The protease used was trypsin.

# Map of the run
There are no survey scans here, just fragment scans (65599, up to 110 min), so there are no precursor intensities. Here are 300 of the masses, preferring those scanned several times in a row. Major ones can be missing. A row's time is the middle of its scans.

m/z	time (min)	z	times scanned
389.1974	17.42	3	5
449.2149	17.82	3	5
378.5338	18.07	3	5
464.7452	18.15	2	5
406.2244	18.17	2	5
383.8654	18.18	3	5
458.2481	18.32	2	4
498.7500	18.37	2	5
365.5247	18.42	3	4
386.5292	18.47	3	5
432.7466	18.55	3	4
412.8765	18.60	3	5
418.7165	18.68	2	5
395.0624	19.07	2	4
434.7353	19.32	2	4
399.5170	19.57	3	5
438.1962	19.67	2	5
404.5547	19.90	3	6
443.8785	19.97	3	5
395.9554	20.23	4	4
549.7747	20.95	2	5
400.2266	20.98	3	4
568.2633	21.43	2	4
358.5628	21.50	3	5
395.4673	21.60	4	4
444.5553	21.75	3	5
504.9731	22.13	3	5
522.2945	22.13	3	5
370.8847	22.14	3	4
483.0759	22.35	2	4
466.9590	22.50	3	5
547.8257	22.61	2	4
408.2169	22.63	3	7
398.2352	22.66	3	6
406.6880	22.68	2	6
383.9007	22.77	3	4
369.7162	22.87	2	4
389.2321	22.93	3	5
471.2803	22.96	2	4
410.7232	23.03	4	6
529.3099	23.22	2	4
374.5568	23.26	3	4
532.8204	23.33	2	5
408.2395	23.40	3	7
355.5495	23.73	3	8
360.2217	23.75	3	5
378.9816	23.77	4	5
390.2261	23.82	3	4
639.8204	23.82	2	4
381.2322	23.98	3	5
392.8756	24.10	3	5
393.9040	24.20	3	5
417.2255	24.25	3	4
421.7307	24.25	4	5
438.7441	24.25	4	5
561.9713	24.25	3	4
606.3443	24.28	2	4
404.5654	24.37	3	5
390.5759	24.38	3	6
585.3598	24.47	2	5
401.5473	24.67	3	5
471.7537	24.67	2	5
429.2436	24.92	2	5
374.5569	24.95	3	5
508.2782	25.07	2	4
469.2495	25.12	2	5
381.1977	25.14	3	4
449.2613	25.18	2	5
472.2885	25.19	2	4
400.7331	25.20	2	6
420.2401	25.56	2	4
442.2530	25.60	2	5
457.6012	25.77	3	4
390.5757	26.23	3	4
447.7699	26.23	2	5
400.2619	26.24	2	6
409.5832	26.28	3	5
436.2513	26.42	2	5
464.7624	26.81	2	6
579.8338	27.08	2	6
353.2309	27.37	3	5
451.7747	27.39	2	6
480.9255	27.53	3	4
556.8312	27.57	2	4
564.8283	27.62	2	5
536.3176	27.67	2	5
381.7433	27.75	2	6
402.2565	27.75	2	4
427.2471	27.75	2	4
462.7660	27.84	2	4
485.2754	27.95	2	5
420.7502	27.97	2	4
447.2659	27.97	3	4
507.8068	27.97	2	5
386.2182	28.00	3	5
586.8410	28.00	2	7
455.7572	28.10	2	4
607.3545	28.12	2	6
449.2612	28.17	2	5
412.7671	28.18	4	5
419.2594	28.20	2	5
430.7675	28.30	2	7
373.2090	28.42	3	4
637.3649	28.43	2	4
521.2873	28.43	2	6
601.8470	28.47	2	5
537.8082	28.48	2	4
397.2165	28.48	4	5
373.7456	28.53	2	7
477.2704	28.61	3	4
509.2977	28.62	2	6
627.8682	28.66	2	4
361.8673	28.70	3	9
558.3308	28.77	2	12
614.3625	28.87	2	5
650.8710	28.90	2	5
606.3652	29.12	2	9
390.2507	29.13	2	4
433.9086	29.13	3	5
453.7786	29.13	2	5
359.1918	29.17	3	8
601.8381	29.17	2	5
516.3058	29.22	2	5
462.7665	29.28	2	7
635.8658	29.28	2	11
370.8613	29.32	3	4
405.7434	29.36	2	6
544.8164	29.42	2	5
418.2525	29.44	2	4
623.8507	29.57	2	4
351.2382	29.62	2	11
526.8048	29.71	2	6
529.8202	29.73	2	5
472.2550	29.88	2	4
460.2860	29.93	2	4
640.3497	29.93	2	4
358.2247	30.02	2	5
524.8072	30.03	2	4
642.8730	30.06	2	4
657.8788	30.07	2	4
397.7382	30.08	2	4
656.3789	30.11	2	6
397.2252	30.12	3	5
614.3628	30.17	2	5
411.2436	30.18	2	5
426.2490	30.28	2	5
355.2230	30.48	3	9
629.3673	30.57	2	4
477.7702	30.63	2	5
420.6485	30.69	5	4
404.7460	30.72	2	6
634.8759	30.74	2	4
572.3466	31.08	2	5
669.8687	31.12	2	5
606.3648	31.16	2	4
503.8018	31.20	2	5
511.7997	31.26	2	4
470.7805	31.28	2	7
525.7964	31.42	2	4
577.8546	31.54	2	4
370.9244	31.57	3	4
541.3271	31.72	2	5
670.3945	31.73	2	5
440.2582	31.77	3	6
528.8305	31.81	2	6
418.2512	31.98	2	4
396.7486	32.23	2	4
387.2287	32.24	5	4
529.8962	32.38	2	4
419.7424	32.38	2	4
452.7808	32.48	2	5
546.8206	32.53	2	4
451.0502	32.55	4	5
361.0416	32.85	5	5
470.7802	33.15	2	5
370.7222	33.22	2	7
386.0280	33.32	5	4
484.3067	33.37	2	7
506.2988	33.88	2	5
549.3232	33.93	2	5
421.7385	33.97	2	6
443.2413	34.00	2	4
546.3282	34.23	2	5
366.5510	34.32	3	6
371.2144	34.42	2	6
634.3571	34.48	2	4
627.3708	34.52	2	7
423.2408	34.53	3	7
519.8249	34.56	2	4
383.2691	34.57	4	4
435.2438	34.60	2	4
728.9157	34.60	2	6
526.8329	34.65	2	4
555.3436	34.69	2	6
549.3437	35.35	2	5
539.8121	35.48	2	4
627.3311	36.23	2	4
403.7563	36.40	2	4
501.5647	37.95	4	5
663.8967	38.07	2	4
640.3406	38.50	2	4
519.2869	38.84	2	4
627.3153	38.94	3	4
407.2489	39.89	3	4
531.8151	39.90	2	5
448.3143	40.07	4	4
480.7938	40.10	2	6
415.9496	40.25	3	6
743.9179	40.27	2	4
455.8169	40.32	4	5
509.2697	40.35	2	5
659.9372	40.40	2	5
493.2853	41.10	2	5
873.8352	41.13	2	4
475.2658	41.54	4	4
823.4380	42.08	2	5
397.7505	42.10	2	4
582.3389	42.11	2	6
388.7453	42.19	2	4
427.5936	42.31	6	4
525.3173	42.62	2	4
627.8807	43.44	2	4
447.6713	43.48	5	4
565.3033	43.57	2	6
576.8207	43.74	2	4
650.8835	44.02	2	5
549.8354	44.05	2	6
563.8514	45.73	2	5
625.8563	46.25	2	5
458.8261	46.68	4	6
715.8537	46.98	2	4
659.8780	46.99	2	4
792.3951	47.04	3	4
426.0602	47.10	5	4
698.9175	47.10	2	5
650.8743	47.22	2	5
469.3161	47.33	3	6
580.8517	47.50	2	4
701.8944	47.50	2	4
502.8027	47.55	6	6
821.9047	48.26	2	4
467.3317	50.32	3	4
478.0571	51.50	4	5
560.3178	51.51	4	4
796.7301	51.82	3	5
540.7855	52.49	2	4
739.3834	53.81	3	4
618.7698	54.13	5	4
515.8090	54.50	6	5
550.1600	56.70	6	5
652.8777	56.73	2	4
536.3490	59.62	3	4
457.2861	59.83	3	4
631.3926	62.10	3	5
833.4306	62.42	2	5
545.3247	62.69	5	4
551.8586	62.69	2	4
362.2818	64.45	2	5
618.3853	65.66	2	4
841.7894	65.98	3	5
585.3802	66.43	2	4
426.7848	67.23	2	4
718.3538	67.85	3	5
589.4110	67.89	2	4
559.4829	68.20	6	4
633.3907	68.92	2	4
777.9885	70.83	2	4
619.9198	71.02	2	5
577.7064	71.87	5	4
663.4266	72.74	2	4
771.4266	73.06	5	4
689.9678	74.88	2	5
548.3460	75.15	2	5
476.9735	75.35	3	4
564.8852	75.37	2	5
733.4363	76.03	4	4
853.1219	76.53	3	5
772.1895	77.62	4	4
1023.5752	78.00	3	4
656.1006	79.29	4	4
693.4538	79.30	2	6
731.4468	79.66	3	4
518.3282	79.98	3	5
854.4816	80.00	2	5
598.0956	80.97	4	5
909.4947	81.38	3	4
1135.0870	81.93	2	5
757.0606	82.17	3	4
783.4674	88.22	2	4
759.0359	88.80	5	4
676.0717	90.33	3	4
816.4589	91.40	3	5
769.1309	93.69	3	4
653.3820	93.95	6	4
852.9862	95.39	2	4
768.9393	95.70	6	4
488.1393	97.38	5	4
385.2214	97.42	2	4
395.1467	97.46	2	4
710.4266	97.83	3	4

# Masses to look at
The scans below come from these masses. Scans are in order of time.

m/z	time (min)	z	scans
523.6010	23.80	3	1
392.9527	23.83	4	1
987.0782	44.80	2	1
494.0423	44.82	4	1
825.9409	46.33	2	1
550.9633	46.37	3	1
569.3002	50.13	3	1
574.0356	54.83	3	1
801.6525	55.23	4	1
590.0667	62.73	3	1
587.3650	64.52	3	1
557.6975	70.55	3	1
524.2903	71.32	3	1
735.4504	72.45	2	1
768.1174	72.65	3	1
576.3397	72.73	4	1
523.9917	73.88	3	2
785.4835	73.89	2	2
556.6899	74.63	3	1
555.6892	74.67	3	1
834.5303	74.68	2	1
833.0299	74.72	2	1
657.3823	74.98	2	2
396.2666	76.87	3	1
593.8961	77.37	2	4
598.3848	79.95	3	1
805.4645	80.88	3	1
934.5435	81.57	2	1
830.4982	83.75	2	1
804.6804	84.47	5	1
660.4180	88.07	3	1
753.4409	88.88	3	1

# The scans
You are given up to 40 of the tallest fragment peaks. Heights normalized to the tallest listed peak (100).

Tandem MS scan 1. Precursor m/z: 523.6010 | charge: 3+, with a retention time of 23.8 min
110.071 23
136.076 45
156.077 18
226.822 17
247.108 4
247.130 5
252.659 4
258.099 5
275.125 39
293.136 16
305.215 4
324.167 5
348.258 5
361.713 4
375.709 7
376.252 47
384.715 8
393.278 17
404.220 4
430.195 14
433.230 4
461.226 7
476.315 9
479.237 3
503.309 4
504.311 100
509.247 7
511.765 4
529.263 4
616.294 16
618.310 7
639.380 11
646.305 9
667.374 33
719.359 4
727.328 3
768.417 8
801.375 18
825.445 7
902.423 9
Explained peaks: 156.077 y1 +H, 293.136 y2 +H, 430.195 y3 +H, 529.263 y4 +V, 616.294 y5 +S, 801.375 y7 +GQ, 902.423 y8 +T, 376.252 b1 +(+304.21)-A, 504.311 b2 +Q, 667.374 b3 +Y, 768.417 b4 +T, 825.445 b5 +G, 275.125 y2-H2O, 727.328 y6-NH3, 348.258 a1, 476.315 a2, 639.380 a3, 324.167 int. SVH, 461.226 int. SVHH, 110.071 imm(H), 136.076 imm(Y), 305.215 whole tag
Matches:
- (+304.21)-AQYTGQSVHHH, very strong

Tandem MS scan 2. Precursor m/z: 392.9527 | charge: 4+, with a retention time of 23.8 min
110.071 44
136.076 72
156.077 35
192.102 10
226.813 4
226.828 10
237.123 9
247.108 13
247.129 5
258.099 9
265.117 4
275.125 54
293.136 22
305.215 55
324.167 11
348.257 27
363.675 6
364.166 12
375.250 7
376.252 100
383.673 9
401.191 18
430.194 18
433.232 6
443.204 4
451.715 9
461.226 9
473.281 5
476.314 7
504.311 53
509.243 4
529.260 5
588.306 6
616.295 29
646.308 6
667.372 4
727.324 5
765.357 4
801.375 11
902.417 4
Same neutral mass as scan 1, in a different charge state and at about the same time. The peaks in common include scan 1's b3, y1, y2, y3, y4, y5, y7 and y8.
Explained peaks: 156.077 y1 +H, 293.136 y2 +H, 430.194 y3 +H, 529.260 y4 +V, 616.295 y5 +S, 801.375 y7 +GQ, 401.191 y7++, 902.417 y8 +T, 451.715 y8++, 376.252 b1 +(+304.21)-A, 504.311 b2 +Q, 667.372 b3 +Y, 275.125 y2-H2O, 727.324 y6-NH3, 363.675 y6-H2O++, 364.166 y6-NH3++, 443.204 y8-NH3++, 348.257 a1, 476.314 a2, 237.123 int. YT-CO, 247.108 int. YT-H2O, 265.117 int. YT, 324.167 int. SVH, 461.226 int. SVHH, 110.071 imm(H), 136.076 imm(Y), 305.215 whole tag
Matches:
- (+304.21)-AQYTGQSVHHH, very strong

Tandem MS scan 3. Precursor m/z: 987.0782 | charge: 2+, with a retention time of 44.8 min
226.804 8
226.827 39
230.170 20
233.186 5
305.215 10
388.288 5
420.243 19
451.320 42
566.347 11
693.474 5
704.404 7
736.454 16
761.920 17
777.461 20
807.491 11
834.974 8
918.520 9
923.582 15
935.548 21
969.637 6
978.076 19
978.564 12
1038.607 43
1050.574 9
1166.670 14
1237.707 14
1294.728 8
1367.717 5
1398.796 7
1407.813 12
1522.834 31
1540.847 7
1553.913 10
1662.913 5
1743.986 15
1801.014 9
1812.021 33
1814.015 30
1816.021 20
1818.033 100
Explained peaks: 451.320 y1 +K(+304.21), 566.347 y2 +D, 736.454 y4 +GI, 807.491 y5 +A, 935.548 y6 +Q, 1050.574 y7 +D, 1553.913 y9 +AK(+304.21), 777.461 y9++, 420.243 b1 +(+304.21)-D, 923.582 b3 +AK(+304.21), 1038.607 b4 +D, 1166.670 b5 +Q, 1237.707 b6 +A, 1294.728 b7 +G, 1407.813 b8 +I, 704.404 b8++, 1522.834 b9 +D, 761.920 b9++, 918.520 y6-NH3, 978.076 parent-H2O++, 978.564 parent-NH3++, 305.215 whole tag
Matches:
- (+304.21)-DAK(+304.21)DQAGIDK(+304.21), very strong

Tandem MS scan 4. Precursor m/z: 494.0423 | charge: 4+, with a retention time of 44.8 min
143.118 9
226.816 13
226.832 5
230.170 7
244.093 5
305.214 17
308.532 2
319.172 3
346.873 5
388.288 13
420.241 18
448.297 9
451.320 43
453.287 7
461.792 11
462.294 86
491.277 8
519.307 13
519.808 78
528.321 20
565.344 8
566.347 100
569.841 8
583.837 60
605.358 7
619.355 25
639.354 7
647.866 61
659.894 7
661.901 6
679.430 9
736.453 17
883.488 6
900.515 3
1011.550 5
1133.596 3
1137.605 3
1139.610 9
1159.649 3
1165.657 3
The same neutral mass as scan 3, in a different charge state and at about the same time. The peaks in common include scan 3's b1, y1, y2 and y4.
Explained peaks: 451.320 y1 +K(+304.21), 566.347 y2 +D, 679.430 y3 +I, 736.453 y4 +G, 420.241 b1 +(+304.21)-D, 491.277 b2 +A, 462.294 b3++ +K(+304.21), 519.808 b4++ +D, 583.837 b5++ +Q, 619.355 b6++ +A, 647.866 b7++ +G, 453.287 b3-H2O++, 639.354 b7-NH3++, 244.093 int. DQ, 305.214 whole tag
Matches:
- (+304.21)-DAK(+304.21)DQAGIDK(+304.21), very strong

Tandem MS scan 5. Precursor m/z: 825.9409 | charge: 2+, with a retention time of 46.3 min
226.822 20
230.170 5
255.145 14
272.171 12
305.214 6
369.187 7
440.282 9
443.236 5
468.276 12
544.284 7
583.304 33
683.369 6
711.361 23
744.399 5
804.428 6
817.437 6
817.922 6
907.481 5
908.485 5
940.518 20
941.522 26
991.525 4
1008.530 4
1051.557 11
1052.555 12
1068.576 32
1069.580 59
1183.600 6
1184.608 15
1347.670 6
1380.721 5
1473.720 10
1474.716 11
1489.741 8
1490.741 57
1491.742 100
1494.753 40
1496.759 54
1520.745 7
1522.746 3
Explained peaks: 272.171 y2 +PR, 443.236 y4 +GN, 544.284 y5 +T, 744.399 y7 +TV, 940.518 y9 +PV, 1068.576 y10 +Q, 1183.600 y11 +D, 468.276 b1 +(+304.21)-Y, 583.304 b2 +D, 711.361 b3 +Q, 907.481 b5 +PV, 1008.530 b6 +T, 255.145 y2-NH3, 369.187 y3-NH3, 1051.557 y10-NH3, 440.282 a1, 683.369 a3, 305.214 whole tag, 908.485 b5 iso1, 1052.555 y10-NH3 iso1
Matches:
- (+304.21)-YDQPVTVTGNPR, very strong

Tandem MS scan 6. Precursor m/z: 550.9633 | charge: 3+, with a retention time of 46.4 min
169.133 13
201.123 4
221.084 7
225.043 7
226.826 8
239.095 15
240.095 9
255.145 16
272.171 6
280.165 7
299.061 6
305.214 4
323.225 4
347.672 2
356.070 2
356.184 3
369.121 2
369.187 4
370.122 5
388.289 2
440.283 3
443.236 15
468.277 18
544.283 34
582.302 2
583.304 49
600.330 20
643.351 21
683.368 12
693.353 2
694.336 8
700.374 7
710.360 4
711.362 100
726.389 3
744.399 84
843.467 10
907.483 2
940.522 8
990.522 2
Same neutral mass as scan 5, in a different charge state and at about the same time. Recurring here: scan 5's b2, b3, b5, y2, y4, y5, y7 and y9.
Explained peaks: 272.171 y2 +PR, 443.236 y4 +GN, 544.283 y5 +T, 643.351 y6 +V, 744.399 y7 +T, 843.467 y8 +V, 940.522 y9 +P, 468.277 b1 +(+304.21)-Y, 583.304 b2 +D, 711.362 b3 +Q, 907.483 b5 +PV, 255.145 y2-NH3, 369.187 y3-NH3, 726.389 y7-H2O, 693.353 b3-H2O, 694.336 b3-NH3, 990.522 b6-H2O, 440.283 a1, 683.368 a3, 201.123 int. VT, 305.214 whole tag
Matches:
- (+304.21)-YDQPVTVTGNPR, very strong

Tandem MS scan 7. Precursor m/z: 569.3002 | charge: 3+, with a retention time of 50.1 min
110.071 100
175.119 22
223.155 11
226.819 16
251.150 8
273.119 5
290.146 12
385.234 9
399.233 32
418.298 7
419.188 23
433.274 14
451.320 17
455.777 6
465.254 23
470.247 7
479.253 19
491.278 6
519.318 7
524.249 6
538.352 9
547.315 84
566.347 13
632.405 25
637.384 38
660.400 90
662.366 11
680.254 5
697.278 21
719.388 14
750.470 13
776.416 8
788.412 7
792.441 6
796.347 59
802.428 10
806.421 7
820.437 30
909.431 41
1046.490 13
Explained peaks: 175.119 y1 +R, 290.146 y2 +D, 419.188 y3 +E, 697.278 y5 +YD, 796.347 y6 +V, 909.431 y7 +I, 1046.490 y8 +H, 433.274 b2 +(+304.21)-GA, 547.315 b3 +N, 660.400 b4 +I, 399.233 b5++ +H, 455.777 b6++ +I, 273.119 y2-NH3, 680.254 y5-NH3, 519.318 a3, 632.405 a4, 223.155 int. IH-CO, 251.150 int. IH, 110.071 imm(H)
Matches:
- (+304.21)-GANIHIVYDEDR, very strong

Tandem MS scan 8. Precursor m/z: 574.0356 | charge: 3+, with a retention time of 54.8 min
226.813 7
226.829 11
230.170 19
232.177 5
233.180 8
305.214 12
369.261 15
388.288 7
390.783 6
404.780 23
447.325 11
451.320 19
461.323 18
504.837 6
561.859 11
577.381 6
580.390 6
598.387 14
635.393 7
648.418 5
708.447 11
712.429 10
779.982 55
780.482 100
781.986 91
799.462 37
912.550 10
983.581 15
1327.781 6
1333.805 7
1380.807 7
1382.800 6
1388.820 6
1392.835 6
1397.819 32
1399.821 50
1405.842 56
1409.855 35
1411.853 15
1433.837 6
Explained peaks: 451.320 y1 +K(+304.21), 598.387 y2 +F, 712.429 y3 +N, 799.462 y4 +S, 912.550 y5 +I, 983.581 y6 +A, 369.261 b1++ +(+304.21)-K(+304.21), 404.780 b2++ +A, 461.323 b3++ +I, 504.837 b4++ +S, 561.859 b5++ +N, 635.393 b6++ +F, 305.214 whole tag
Matches:
- (+304.21)-K(+304.21)AISNFK(+304.21), very strong

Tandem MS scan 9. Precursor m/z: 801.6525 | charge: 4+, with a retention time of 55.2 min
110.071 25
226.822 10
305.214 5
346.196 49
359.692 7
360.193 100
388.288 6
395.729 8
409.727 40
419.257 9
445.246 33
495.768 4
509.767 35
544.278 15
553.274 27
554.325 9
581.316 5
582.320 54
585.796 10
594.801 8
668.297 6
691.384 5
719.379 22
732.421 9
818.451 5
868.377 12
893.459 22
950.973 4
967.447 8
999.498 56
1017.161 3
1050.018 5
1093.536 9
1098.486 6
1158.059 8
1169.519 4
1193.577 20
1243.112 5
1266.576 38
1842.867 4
Explained peaks: 553.274 y4, 668.297 y5 +D, 868.377 y7 +AE, 967.447 y8 +V, 1098.486 y9 +M, 1169.519 y10 +A, 1266.576 y11 +P, 893.459 y13++ +SK(+304.21), 950.973 y14++ +D, 999.498 y15++ +P, 1050.018 y16++ +T, 1093.536 y17++ +S, 1158.059 y18++ +E, 1193.577 y19++ +A, 1243.112 y20++ +V, 419.257 b1 +(+304.21)-N, 582.320 b2 +Y, 719.379 b3 +H, 360.193 b3++, 818.451 b4 +V, 409.727 b4++, 445.246 b5++ +A, 509.767 b6++ +E, 544.278 b7-H2O++, 594.801 b8-H2O++, 554.325 a2, 691.384 a3, 732.421 int. PDSK(+304.21), 110.071 imm(H), 305.214 whole tag
Matches:
- (+304.21)-NYHVAESTPDSK(+304.21)PAMVAEDYTNR, very strong

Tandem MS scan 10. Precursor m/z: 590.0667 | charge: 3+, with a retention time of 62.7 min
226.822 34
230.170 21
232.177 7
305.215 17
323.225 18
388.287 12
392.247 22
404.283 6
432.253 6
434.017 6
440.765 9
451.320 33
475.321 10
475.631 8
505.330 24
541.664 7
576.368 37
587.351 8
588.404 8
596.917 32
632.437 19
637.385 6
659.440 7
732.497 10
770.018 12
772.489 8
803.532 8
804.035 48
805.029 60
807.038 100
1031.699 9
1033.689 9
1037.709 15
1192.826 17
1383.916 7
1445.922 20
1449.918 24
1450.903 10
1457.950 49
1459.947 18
Explained peaks: 451.320 y1 +K(+304.21), 1192.826 y5, 596.917 y5++, 632.437 y6++ +A, 392.247 b1 +(+304.21)-S, 505.330 b2 +I, 576.368 b3 +A, 772.489 b5 +PV, 659.440 b7++ +LK(+304.21), 588.404 y5-NH3++, 305.215 whole tag
Matches:
- (+304.21)-SIAPVLK(+304.21)K(+304.21), very strong

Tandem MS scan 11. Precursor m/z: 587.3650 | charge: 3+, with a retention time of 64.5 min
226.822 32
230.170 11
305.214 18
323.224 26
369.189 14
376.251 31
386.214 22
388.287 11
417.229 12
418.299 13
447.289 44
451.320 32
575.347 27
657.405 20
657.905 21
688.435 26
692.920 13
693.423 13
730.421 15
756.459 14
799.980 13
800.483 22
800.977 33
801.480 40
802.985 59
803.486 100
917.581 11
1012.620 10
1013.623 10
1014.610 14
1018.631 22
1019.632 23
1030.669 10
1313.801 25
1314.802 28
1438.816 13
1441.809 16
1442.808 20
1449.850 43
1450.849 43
Explained peaks: 386.214 y3 +PNR, 917.581 y5 +VK(+304.21), 1030.669 y6 +L, 1313.801 y8 +PW, 657.405 y8++, 692.920 y9++ +A, 376.251 b1 +(+304.21)-A, 447.289 b2 +A, 730.421 b4 +PW, 369.189 y3-NH3, 305.214 whole tag, 657.905 y8++ iso1, 693.423 y9++ iso1, 1314.802 y8 iso1
Matches:
- (+304.21)-AAPWLVK(+304.21)PNR, very strong

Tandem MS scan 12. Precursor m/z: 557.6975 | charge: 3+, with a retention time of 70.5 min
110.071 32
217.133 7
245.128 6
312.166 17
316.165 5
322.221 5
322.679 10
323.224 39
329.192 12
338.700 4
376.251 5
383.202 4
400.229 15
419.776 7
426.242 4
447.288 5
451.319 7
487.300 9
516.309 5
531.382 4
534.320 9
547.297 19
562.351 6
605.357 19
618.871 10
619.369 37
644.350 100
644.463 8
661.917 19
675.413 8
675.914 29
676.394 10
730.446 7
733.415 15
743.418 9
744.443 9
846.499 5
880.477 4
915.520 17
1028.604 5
Explained peaks: 451.319 y1 +K(+304.21), 531.382 b2 +(+304.21)-LI, 644.463 b3 +L, 419.776 b5++ +HG, 562.351 y8-NH3++, 110.071 imm(H)
Matches:
- (+304.21)-LILHGLTPAK(+304.21), very weak

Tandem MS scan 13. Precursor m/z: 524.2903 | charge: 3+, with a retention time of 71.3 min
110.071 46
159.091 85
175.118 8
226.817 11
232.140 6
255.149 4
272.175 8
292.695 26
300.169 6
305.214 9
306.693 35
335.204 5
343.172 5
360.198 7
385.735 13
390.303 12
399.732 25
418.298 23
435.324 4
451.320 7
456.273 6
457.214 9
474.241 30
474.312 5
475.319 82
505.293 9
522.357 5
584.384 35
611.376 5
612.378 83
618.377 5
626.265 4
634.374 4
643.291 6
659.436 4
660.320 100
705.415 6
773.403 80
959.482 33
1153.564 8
Explained peaks: 175.118 y1 +R, 232.140 y2 +G, 360.198 y3 +Q, 474.241 y4 +N, 660.320 y5 +W, 773.403 y6 +L, 959.482 y7 +W, 1153.564 y9 +GH, 418.298 b1 +(+304.21)-I, 475.319 b2 +G, 612.378 b3 +H, 306.693 b3++, 399.732 b4++ +W, 456.273 b5++ +L, 343.172 y3-NH3, 457.214 y4-NH3, 643.291 y5-NH3, 390.303 a1, 584.384 a3, 272.175 int. WL-CO, 300.169 int. WL, 110.071 imm(H), 159.091 imm(W), 305.214 whole tag
Matches:
- (+304.21)-IGHWLWNQGR, very strong

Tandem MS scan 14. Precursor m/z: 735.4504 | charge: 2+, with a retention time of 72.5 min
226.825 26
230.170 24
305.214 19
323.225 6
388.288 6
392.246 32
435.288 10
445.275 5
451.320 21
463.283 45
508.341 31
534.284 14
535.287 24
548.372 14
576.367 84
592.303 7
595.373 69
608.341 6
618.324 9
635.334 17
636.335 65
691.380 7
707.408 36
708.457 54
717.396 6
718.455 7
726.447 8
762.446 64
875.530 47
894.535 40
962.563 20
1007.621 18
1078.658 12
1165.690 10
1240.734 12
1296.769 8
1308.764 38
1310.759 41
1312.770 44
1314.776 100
Explained peaks: 451.320 y1 +K(+304.21), 508.341 y2 +G, 595.373 y3 +S, 708.457 y4 +L, 894.535 y5 +W, 1007.621 y6 +L, 1078.658 y7 +A, 392.246 b1 +(+304.21)-S, 463.283 b2 +A, 576.367 b3 +L, 762.446 b4 +W, 875.530 b5 +L, 962.563 b6 +S, 445.275 b2-H2O, 435.288 a2, 548.372 a3, 726.447 parent-H2O++, 305.214 whole tag
Matches:
- (+304.21)-SALWLSGK(+304.21), very strong

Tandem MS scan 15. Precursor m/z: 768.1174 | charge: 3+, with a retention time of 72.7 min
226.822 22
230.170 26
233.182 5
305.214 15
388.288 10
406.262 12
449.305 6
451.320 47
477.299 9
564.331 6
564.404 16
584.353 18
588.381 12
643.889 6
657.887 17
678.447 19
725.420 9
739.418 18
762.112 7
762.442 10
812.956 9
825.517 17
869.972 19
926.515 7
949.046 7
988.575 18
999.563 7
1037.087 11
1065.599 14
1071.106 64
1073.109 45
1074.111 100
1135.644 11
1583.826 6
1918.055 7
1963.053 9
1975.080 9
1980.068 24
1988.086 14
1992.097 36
Explained peaks: 451.320 y1 +K(+304.21), 564.404 y2 +L, 678.447 y3 +N, 825.517 y4 +F, 988.575 y5 +Y, 1135.644 y6 +F, 949.046 y11++, 406.262 b1 +(+304.21)-T, 477.299 b2 +A, 564.331 b3 +S, 584.353 b6++ +NGK(+304.21), 657.887 b7++ +F, 739.418 b8++ +Y, 812.956 b9++ +F, 869.972 b10++ +N, 926.515 b11++ +L, 449.305 a2, 762.112 parent-H2O+++, 762.442 parent-NH3+++, 305.214 whole tag
Matches:
- (+304.21)-TASNGK(+304.21)FYFNLK(+304.21), very strong

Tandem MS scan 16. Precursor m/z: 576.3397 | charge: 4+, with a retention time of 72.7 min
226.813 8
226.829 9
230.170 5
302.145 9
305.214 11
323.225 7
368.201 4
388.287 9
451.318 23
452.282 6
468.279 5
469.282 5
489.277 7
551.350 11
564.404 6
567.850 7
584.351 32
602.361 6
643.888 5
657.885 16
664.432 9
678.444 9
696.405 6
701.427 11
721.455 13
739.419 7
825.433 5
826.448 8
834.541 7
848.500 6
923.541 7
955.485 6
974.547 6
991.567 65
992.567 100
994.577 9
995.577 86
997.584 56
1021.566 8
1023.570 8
The same neutral mass as scan 15, in a different charge state and at about the same time. Shared peaks include that scan's b6++, b7++, b8++, y1, y2 and y3.
Explained peaks: 451.318 y1 +K(+304.21), 564.404 y2 +L, 678.444 y3 +N, 584.351 b6++, 657.885 b7++ +F, 739.419 b8++ +Y, 305.214 whole tag
Matches:
- (+304.21)-TASNGK(+304.21)FYFNLK(+304.21), strong
Further peaks fit a co-eluting peptide: (+304.21)-FVIGLGSR (2+), giving 489.277 y5, 551.350 b2, 602.361 y6, 664.432 b3, 701.427 y7, 721.455 b4, 834.541 b5

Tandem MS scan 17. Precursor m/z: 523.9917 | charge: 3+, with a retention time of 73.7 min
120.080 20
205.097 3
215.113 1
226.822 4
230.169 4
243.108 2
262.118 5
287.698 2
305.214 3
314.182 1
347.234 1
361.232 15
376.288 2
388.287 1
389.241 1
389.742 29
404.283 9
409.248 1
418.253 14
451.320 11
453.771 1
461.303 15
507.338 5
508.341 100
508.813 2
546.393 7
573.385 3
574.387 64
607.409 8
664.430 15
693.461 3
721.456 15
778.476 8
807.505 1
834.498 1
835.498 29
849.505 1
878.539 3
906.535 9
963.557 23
Explained peaks: 451.320 y1 +K(+304.21), 508.341 y2 +G, 607.409 y3 +V, 664.430 y4 +G, 849.505 y7 +GGA, 404.283 b1 +(+304.21)-V, 461.303 b2 +G, 574.387 b3 +L, 721.456 b4 +F, 778.476 b5 +G, 835.498 b6 +G, 906.535 b7 +A, 963.557 b8 +G, 376.288 a1, 546.393 a3, 693.461 a4, 807.505 a6, 878.539 a7, 205.097 int. FG, 243.108 int. GGAG, 262.118 int. FGG, 120.080 imm(F), 305.214 whole tag
Matches:
- (+304.21)-VGLFGGAGVGK(+304.21), very strong

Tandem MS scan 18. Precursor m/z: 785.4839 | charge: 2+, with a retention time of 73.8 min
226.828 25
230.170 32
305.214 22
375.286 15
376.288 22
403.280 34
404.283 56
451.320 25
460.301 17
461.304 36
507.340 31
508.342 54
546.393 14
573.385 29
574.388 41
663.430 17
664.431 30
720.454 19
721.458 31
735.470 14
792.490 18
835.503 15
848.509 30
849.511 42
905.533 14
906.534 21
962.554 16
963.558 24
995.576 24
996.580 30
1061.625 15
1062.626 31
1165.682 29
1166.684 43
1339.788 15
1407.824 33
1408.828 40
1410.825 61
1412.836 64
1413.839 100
The same neutral mass as scan 17, in a different charge state and at about the same time. Shared peaks include scan 17's b4, b6, b7, b8, y1, y2, y4 and y7.
Explained peaks: 451.320 y1 +K(+304.21), 508.342 y2 +G, 664.431 y4 +GV, 735.470 y5 +A, 792.490 y6 +G, 849.511 y7 +G, 996.580 y8 +F, 1166.684 y10 +GL, 404.283 b1 +(+304.21)-V, 461.304 b2 +G, 574.388 b3 +L, 721.458 b4 +F, 835.503 b6 +GG, 906.534 b7 +A, 963.558 b8 +G, 1062.626 b9 +V, 376.288 a1, 546.393 a3, 305.214 whole tag
Matches:
- (+304.21)-VGLFGGAGVGK(+304.21), very strong

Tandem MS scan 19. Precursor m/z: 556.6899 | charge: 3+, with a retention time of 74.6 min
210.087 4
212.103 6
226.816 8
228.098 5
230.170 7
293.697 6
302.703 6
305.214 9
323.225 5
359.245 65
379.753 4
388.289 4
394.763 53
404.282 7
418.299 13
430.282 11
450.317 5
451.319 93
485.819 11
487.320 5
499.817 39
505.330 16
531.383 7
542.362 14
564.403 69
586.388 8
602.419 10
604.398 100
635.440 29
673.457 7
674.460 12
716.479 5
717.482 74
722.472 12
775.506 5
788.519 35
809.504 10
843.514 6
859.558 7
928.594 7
Explained peaks: 451.319 y1 +K(+304.21), 564.403 y2 +L, 635.440 y3 +A, 722.472 y4 +S, 809.504 y5 +S, 404.282 b1 +(+304.21)-V, 505.330 b2 +T, 604.398 b3 +V, 717.482 b4 +L, 788.519 b5 +A, 859.558 b6 +A, 487.320 b2-H2O, 586.388 b3-H2O, 305.214 whole tag
Matches:
- (+304.21)-VTVLAASSALK(+304.21), very strong

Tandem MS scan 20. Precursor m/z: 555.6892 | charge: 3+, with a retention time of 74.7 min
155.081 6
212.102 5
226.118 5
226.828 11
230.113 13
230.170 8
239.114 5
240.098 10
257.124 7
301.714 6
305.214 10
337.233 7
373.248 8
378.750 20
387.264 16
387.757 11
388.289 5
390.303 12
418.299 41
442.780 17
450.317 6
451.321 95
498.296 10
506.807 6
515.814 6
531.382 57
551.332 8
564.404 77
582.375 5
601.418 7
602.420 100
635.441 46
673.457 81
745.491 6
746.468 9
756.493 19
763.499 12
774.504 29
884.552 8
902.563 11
Explained peaks: 451.321 y1 +K(+304.21), 564.404 y2 +L, 635.441 y3 +A, 763.499 y4 +Q, 418.299 b1 +(+304.21)-I, 531.382 b2 +L, 602.420 b3 +A, 673.457 b4 +A, 774.504 b5 +T, 902.563 b6 +Q, 745.491 y4-H2O, 746.468 y4-NH3, 756.493 b5-H2O, 884.552 b6-H2O, 390.303 a1, 212.102 int. TQ-H2O, 230.113 int. TQ, 257.124 int. QQ, 305.214 whole tag
Matches:
- (+304.21)-ILAATQQALK(+304.21), very strong

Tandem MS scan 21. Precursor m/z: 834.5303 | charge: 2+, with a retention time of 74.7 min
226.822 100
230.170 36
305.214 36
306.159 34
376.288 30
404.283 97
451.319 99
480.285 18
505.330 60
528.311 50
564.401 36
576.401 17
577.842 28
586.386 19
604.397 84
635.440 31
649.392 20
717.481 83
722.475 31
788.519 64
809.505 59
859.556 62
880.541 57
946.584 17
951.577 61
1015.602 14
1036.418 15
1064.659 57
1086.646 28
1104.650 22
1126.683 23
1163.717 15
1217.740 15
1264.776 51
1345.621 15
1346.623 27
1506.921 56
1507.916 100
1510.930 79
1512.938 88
Same neutral mass as scan 19, in a different charge state and at about the same time. The peaks in common include scan 19's b4, b5, b6, y1, y2, y3, y4 and y5.
Explained peaks: 451.319 y1 +K(+304.21), 564.401 y2 +L, 635.440 y3 +A, 722.475 y4 +S, 809.505 y5 +S, 880.541 y6 +A, 951.577 y7 +A, 1064.659 y8 +L, 1264.776 y10 +TV, 404.283 b1 +(+304.21)-V, 505.330 b2 +T, 604.397 b3 +V, 717.481 b4 +L, 788.519 b5 +A, 859.556 b6 +A, 946.584 b7 +S, 1104.650 b9 +SA, 1217.740 b10 +L, 586.386 b3-H2O, 1015.602 b8-H2O, 1086.646 b9-H2O, 376.288 a1, 576.401 a3, 305.214 whole tag
Matches:
- (+304.21)-VTVLAASSALK(+304.21), very strong

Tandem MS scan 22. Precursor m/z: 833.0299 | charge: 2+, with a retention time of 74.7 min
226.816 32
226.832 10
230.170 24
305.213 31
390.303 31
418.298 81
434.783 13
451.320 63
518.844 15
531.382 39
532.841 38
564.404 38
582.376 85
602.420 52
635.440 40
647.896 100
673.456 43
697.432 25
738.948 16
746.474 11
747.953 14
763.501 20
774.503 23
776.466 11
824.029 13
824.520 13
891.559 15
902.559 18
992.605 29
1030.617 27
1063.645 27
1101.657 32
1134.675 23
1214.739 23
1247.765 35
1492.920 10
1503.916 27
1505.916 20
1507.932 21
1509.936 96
Same neutral mass as scan 20, at another charge and at about the same time. The peaks in common include that scan's b3, b4, b5, b6, y1, y2, y3 and y4.
Explained peaks: 451.320 y1 +K(+304.21), 564.404 y2 +L, 635.440 y3 +A, 763.501 y4 +Q, 891.559 y5 +Q, 992.605 y6 +T, 1063.645 y7 +A, 1134.675 y8 +A, 1247.765 y9 +L, 418.298 b1 +(+304.21)-I, 531.382 b2 +L, 602.420 b3 +A, 673.456 b4 +A, 774.503 b5 +T, 902.559 b6 +Q, 1030.617 b7 +Q, 1101.657 b8 +A, 1214.739 b9 +L, 746.474 y4-NH3, 390.303 a1, 824.029 parent-H2O++, 824.520 parent-NH3++, 305.213 whole tag
Matches:
- (+304.21)-ILAATQQALK(+304.21), very strong

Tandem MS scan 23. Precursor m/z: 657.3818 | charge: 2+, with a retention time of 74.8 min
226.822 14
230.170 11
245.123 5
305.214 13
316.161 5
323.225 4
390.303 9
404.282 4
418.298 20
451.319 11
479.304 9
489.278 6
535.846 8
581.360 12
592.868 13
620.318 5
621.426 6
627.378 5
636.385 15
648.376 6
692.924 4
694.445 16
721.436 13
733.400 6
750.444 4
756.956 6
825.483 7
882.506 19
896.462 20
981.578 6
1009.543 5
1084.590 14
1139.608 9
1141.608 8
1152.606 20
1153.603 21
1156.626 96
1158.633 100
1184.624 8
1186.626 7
Explained peaks: 489.278 y5, 620.318 y6 +M, 733.400 y7 +L, 896.462 y8 +Y, 418.298 b1 +(+304.21)-L, 581.360 b2 +Y, 694.445 b3 +L, 825.483 b4 +M, 882.506 b5 +G, 981.578 b6 +V, 245.123 y2-NH3, 316.161 y3-NH3, 390.303 a1, 648.376 parent-H2O++, 305.214 whole tag
Matches:
- (+304.21)-LYLMGVASR, very strong

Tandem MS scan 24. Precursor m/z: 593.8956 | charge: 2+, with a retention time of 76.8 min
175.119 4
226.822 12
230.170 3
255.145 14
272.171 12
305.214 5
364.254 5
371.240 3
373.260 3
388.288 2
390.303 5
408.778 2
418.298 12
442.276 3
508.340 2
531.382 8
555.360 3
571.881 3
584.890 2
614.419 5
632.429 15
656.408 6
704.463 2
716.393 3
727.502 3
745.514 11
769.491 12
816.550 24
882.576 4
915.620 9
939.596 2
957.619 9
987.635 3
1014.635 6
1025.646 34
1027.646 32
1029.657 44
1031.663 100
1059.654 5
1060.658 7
Explained peaks: 175.119 y1 +R, 272.171 y2 +P, 371.240 y3 +V, 442.276 y4 +A, 555.360 y5 +I, 656.408 y6 +T, 769.491 y7 +I, 418.298 b1 +(+304.21)-L, 531.382 b2 +I, 632.429 b3 +T, 745.514 b4 +I, 816.550 b5 +A, 915.620 b6 +V, 255.145 y2-NH3, 614.419 b3-H2O, 727.502 b4-H2O, 390.303 a1, 584.890 parent-H2O++, 305.214 whole tag
Matches:
- (+304.21)-LITIAVPR, very strong

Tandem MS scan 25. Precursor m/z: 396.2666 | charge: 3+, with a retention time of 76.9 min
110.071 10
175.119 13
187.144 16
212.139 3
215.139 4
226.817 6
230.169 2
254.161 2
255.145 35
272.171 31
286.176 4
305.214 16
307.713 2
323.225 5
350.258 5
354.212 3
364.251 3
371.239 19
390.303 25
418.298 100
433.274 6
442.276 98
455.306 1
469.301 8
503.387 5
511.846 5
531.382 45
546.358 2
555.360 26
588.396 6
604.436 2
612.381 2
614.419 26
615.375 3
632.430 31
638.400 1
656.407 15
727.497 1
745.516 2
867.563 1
Same neutral mass as scan 24, at another charge and at about the same time. Shared peaks include scan 24's b3, b4, y1, y2, y3, y4, y5 and y6.
Explained peaks: 175.119 y1 +R, 272.171 y2 +P, 371.239 y3 +V, 442.276 y4 +A, 555.360 y5 +I, 656.407 y6 +T, 418.298 b1 +(+304.21)-L, 531.382 b2 +I, 632.430 b3 +T, 745.516 b4 +I, 254.161 y2-H2O, 255.145 y2-NH3, 354.212 y3-NH3, 638.400 y6-H2O, 614.419 b3-H2O, 727.497 b4-H2O, 390.303 a1, 503.387 a2, 604.436 a3, 187.144 int. IT-CO, 215.139 int. IT, 286.176 int. TIA, 305.214 whole tag
Matches:
- (+304.21)-LITIAVPR, very strong

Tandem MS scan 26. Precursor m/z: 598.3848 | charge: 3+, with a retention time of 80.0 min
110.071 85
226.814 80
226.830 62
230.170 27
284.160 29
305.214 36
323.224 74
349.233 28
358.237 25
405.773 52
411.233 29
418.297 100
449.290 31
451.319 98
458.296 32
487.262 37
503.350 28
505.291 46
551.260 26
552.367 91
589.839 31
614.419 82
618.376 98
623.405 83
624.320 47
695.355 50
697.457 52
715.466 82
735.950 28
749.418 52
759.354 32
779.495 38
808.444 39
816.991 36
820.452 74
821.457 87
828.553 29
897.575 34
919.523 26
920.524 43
Explained peaks: 451.319 y1 +K(+304.21), 552.367 y2 +T, 623.405 y3 +A, 779.495 y5 +GV, 418.297 b1 +(+304.21)-I, 614.419 b3 +PV, 715.466 b4 +T, 828.553 b5 +I, 697.457 b4-H2O, 897.575 b6-H2O, 305.214 whole tag
Matches:
- (+304.21)-IPVTISVGVATK(+304.21), very strong
Further peaks fit a co-eluting peptide: (+304.21)-AELMAVLAHAGM(+15.99)TR (3+), giving 505.291 b2, 551.260 y5, 618.376 b3, 749.418 b4, 759.354 y7, 820.452 b5, 919.523 b6

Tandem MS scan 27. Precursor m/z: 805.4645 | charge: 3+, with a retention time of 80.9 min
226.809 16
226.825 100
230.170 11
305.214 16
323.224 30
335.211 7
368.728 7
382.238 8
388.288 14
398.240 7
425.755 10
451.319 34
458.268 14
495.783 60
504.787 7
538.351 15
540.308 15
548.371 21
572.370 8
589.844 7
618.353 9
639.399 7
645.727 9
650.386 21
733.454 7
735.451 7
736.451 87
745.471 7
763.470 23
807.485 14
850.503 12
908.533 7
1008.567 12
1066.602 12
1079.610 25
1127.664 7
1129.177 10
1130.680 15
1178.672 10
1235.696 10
Explained peaks: 451.319 y1 +K(+304.21), 538.351 y2 +S, 639.399 y3 +T, 736.451 y4 +P, 368.728 y4++, 807.485 y5 +A, 908.533 y6 +T, 1066.602 y8 +GT, 650.386 b3 +(+304.21)-MTL, 763.470 b4 +L, 850.503 b5 +S, 1008.567 b7 +TG, 1079.610 b8 +A, 1178.672 b9 +V, 1235.696 b10 +G, 305.214 whole tag
Matches:
- (+304.21)-MTLLSTGAVGIGTTAPTSK(+304.21), very strong

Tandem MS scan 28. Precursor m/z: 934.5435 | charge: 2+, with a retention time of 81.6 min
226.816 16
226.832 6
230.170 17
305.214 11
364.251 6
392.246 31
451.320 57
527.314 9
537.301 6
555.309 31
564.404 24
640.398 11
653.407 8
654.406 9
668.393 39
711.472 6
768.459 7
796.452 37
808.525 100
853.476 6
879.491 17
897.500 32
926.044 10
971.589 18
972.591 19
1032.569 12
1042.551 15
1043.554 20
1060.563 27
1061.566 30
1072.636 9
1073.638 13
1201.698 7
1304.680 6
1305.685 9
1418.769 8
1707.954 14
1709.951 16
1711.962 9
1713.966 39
Explained peaks: 451.320 y1 +K(+304.21), 564.404 y2 +I, 711.472 y3 +F, 808.525 y4 +P, 971.589 y5 +Y, 1072.636 y6 +T, 392.246 b1 +(+304.21)-S, 555.309 b2 +Y, 668.393 b3 +L, 796.452 b4 +Q, 897.500 b5 +T, 1060.563 b6 +Y, 1304.680 b8 +PF, 537.301 b2-H2O, 879.491 b5-H2O, 1042.551 b6-H2O, 364.251 a1, 527.314 a2, 640.398 a3, 768.459 a4, 1032.569 a6, 305.214 whole tag, 972.591 y5 iso1, 1061.566 b6 iso1
Matches:
- (+304.21)-SYLQTYPFIK(+304.21), very strong

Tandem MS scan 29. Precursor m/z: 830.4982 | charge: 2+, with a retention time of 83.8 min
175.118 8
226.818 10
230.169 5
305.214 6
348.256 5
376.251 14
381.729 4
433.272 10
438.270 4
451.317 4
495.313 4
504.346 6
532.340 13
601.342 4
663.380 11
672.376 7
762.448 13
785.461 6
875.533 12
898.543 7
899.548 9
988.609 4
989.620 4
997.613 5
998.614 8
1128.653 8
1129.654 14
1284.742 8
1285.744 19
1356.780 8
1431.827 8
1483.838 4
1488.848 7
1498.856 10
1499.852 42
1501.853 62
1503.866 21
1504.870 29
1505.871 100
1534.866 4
Explained peaks: 175.118 y1 +R, 601.342 y6, 672.376 y7 +A, 785.461 y8 +I, 898.543 y9 +L, 997.613 y10 +V, 1128.653 y11 +M, 1284.742 y13 +GV, 376.251 b1 +(+304.21)-A, 433.272 b2 +G, 532.340 b3 +V, 663.380 b4 +M, 762.448 b5 +V, 875.533 b6 +L, 988.609 b7 +I, 348.256 a1, 504.346 a3, 305.214 whole tag, 989.620 b7 iso1
Matches:
- (+304.21)-AGVMVLIAGGNVVR, very strong

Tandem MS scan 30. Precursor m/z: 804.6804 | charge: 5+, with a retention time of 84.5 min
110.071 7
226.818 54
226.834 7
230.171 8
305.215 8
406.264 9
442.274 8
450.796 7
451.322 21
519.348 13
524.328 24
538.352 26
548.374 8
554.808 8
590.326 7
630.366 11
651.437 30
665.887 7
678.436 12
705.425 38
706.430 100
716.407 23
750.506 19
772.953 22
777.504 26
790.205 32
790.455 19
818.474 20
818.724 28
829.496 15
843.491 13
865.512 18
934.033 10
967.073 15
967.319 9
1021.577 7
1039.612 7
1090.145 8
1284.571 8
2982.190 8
Explained peaks: 451.322 y1 +K(+304.21), 538.352 y2 +S, 651.437 y3 +L, 750.506 y4 +V, 450.796 b2++ +(+304.21)-K(+304.21)Y, 524.328 b3++ +F, 630.366 b5++ +PD, 665.887 b6++ +A, 716.407 b7++ +T, 772.953 b8++ +I, 829.496 b9++ +L, 110.071 imm(H), 305.215 whole tag
Matches:
- (+304.21)-K(+304.21)YFPDATILALTTNEK(+304.21)TAHQLVLSK(+304.21), strong

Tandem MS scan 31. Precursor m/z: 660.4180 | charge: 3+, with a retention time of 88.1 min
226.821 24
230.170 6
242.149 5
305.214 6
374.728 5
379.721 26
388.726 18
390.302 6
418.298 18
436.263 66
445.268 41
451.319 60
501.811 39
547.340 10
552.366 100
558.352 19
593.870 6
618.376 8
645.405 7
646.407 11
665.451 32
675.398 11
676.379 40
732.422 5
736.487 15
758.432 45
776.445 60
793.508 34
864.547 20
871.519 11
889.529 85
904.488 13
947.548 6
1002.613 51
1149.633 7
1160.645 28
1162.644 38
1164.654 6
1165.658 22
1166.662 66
Explained peaks: 451.319 y1 +K(+304.21), 552.366 y2 +T, 665.451 y3 +I, 736.487 y4 +A, 793.508 y5 +G, 864.547 y6 +A, 418.298 b1 +(+304.21)-I, 547.340 b2 +E, 618.376 b3 +A, 675.398 b4 +G, 776.445 b5 +T, 889.529 b6 +L, 1002.613 b7 +L, 758.432 b5-H2O, 871.519 b6-H2O, 390.302 a1, 242.149 int. IAG, 305.214 whole tag
Matches:
- (+304.21)-IEAGTLLIAGAITK(+304.21), very strong
Further peaks fit a co-eluting peptide: (+304.21)-ILDIMGLSR (2+), giving 646.407 b3, 676.379 y6, 904.488 y8, 947.548 b6

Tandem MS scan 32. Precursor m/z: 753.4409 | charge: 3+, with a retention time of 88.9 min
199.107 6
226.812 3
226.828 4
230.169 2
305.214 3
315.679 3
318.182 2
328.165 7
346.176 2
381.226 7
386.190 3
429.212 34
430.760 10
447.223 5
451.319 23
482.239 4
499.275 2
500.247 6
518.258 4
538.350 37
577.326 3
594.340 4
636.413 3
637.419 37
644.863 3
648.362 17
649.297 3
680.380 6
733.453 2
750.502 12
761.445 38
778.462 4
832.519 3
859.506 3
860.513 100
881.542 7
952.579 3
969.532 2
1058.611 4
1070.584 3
Explained peaks: 451.319 y1 +K(+304.21), 538.350 y2 +S, 637.419 y3 +V, 750.502 y4 +I, 881.542 y5 +M, 952.579 y6 +A, 577.326 b3 +(+304.21)-NGT, 648.362 b4 +A, 761.445 b5 +L, 860.513 b6 +V, 1058.611 b8 +PT, 733.453 a5, 832.519 a6, 199.107 int. PT, 328.165 int. PTF-H2O, 346.176 int. PTF, 447.223 int. PTFT, 518.258 int. PTFTA, 649.297 int. PTFTAM, 305.214 whole tag
Matches:
- (+304.21)-NGTALVPTFTAMIVSK(+304.21), very strong

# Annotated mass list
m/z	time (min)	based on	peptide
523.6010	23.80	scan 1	(+304.21)-AQYTGQSVHHH
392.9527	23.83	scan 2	(+304.21)-AQYTGQSVHHH
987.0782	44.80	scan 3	(+304.21)-DAK(+304.21)DQAGIDK(+304.21)
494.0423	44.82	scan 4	(+304.21)-DAK(+304.21)DQAGIDK(+304.21)
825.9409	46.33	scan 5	(+304.21)-YDQPVTVTGNPR
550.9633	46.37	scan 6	(+304.21)-YDQPVTVTGNPR
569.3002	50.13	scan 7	(+304.21)-GANIHIVYDEDR
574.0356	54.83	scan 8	(+304.21)-K(+304.21)AISNFK(+304.21)
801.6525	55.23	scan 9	(+304.21)-NYHVAESTPDSK(+304.21)PAMVAEDYTNR
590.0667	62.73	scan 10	(+304.21)-SIAPVLK(+304.21)K(+304.21)
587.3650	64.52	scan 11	(+304.21)-AAPWLVK(+304.21)PNR
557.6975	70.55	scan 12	(+304.21)-LILHGLTPAK(+304.21) (only a guess)
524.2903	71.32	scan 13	(+304.21)-IGHWLWNQGR
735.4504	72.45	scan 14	(+304.21)-SALWLSGK(+304.21)
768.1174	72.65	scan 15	(+304.21)-TASNGK(+304.21)FYFNLK(+304.21)
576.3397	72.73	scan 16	(+304.21)-TASNGK(+304.21)FYFNLK(+304.21)
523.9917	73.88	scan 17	(+304.21)-VGLFGGAGVGK(+304.21)
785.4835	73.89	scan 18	(+304.21)-VGLFGGAGVGK(+304.21)
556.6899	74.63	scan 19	(+304.21)-VTVLAASSALK(+304.21)
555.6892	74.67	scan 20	(+304.21)-ILAATQQALK(+304.21)
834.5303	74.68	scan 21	(+304.21)-VTVLAASSALK(+304.21)
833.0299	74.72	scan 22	(+304.21)-ILAATQQALK(+304.21)
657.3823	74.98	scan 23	(+304.21)-LYLMGVASR
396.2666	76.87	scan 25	(+304.21)-LITIAVPR
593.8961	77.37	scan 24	(+304.21)-LITIAVPR
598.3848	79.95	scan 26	(+304.21)-IPVTISVGVATK(+304.21)
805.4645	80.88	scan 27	(+304.21)-MTLLSTGAVGIGTTAPTSK(+304.21)
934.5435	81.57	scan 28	(+304.21)-SYLQTYPFIK(+304.21)
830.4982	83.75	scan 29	(+304.21)-AGVMVLIAGGNVVR
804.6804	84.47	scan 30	(+304.21)-K(+304.21)YFPDATILALTTNEK(+304.21)TAHQLVLSK(+304.21)
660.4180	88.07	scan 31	(+304.21)-IEAGTLLIAGAITK(+304.21)
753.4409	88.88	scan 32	(+304.21)-NGTALVPTFTAMIVSK(+304.21)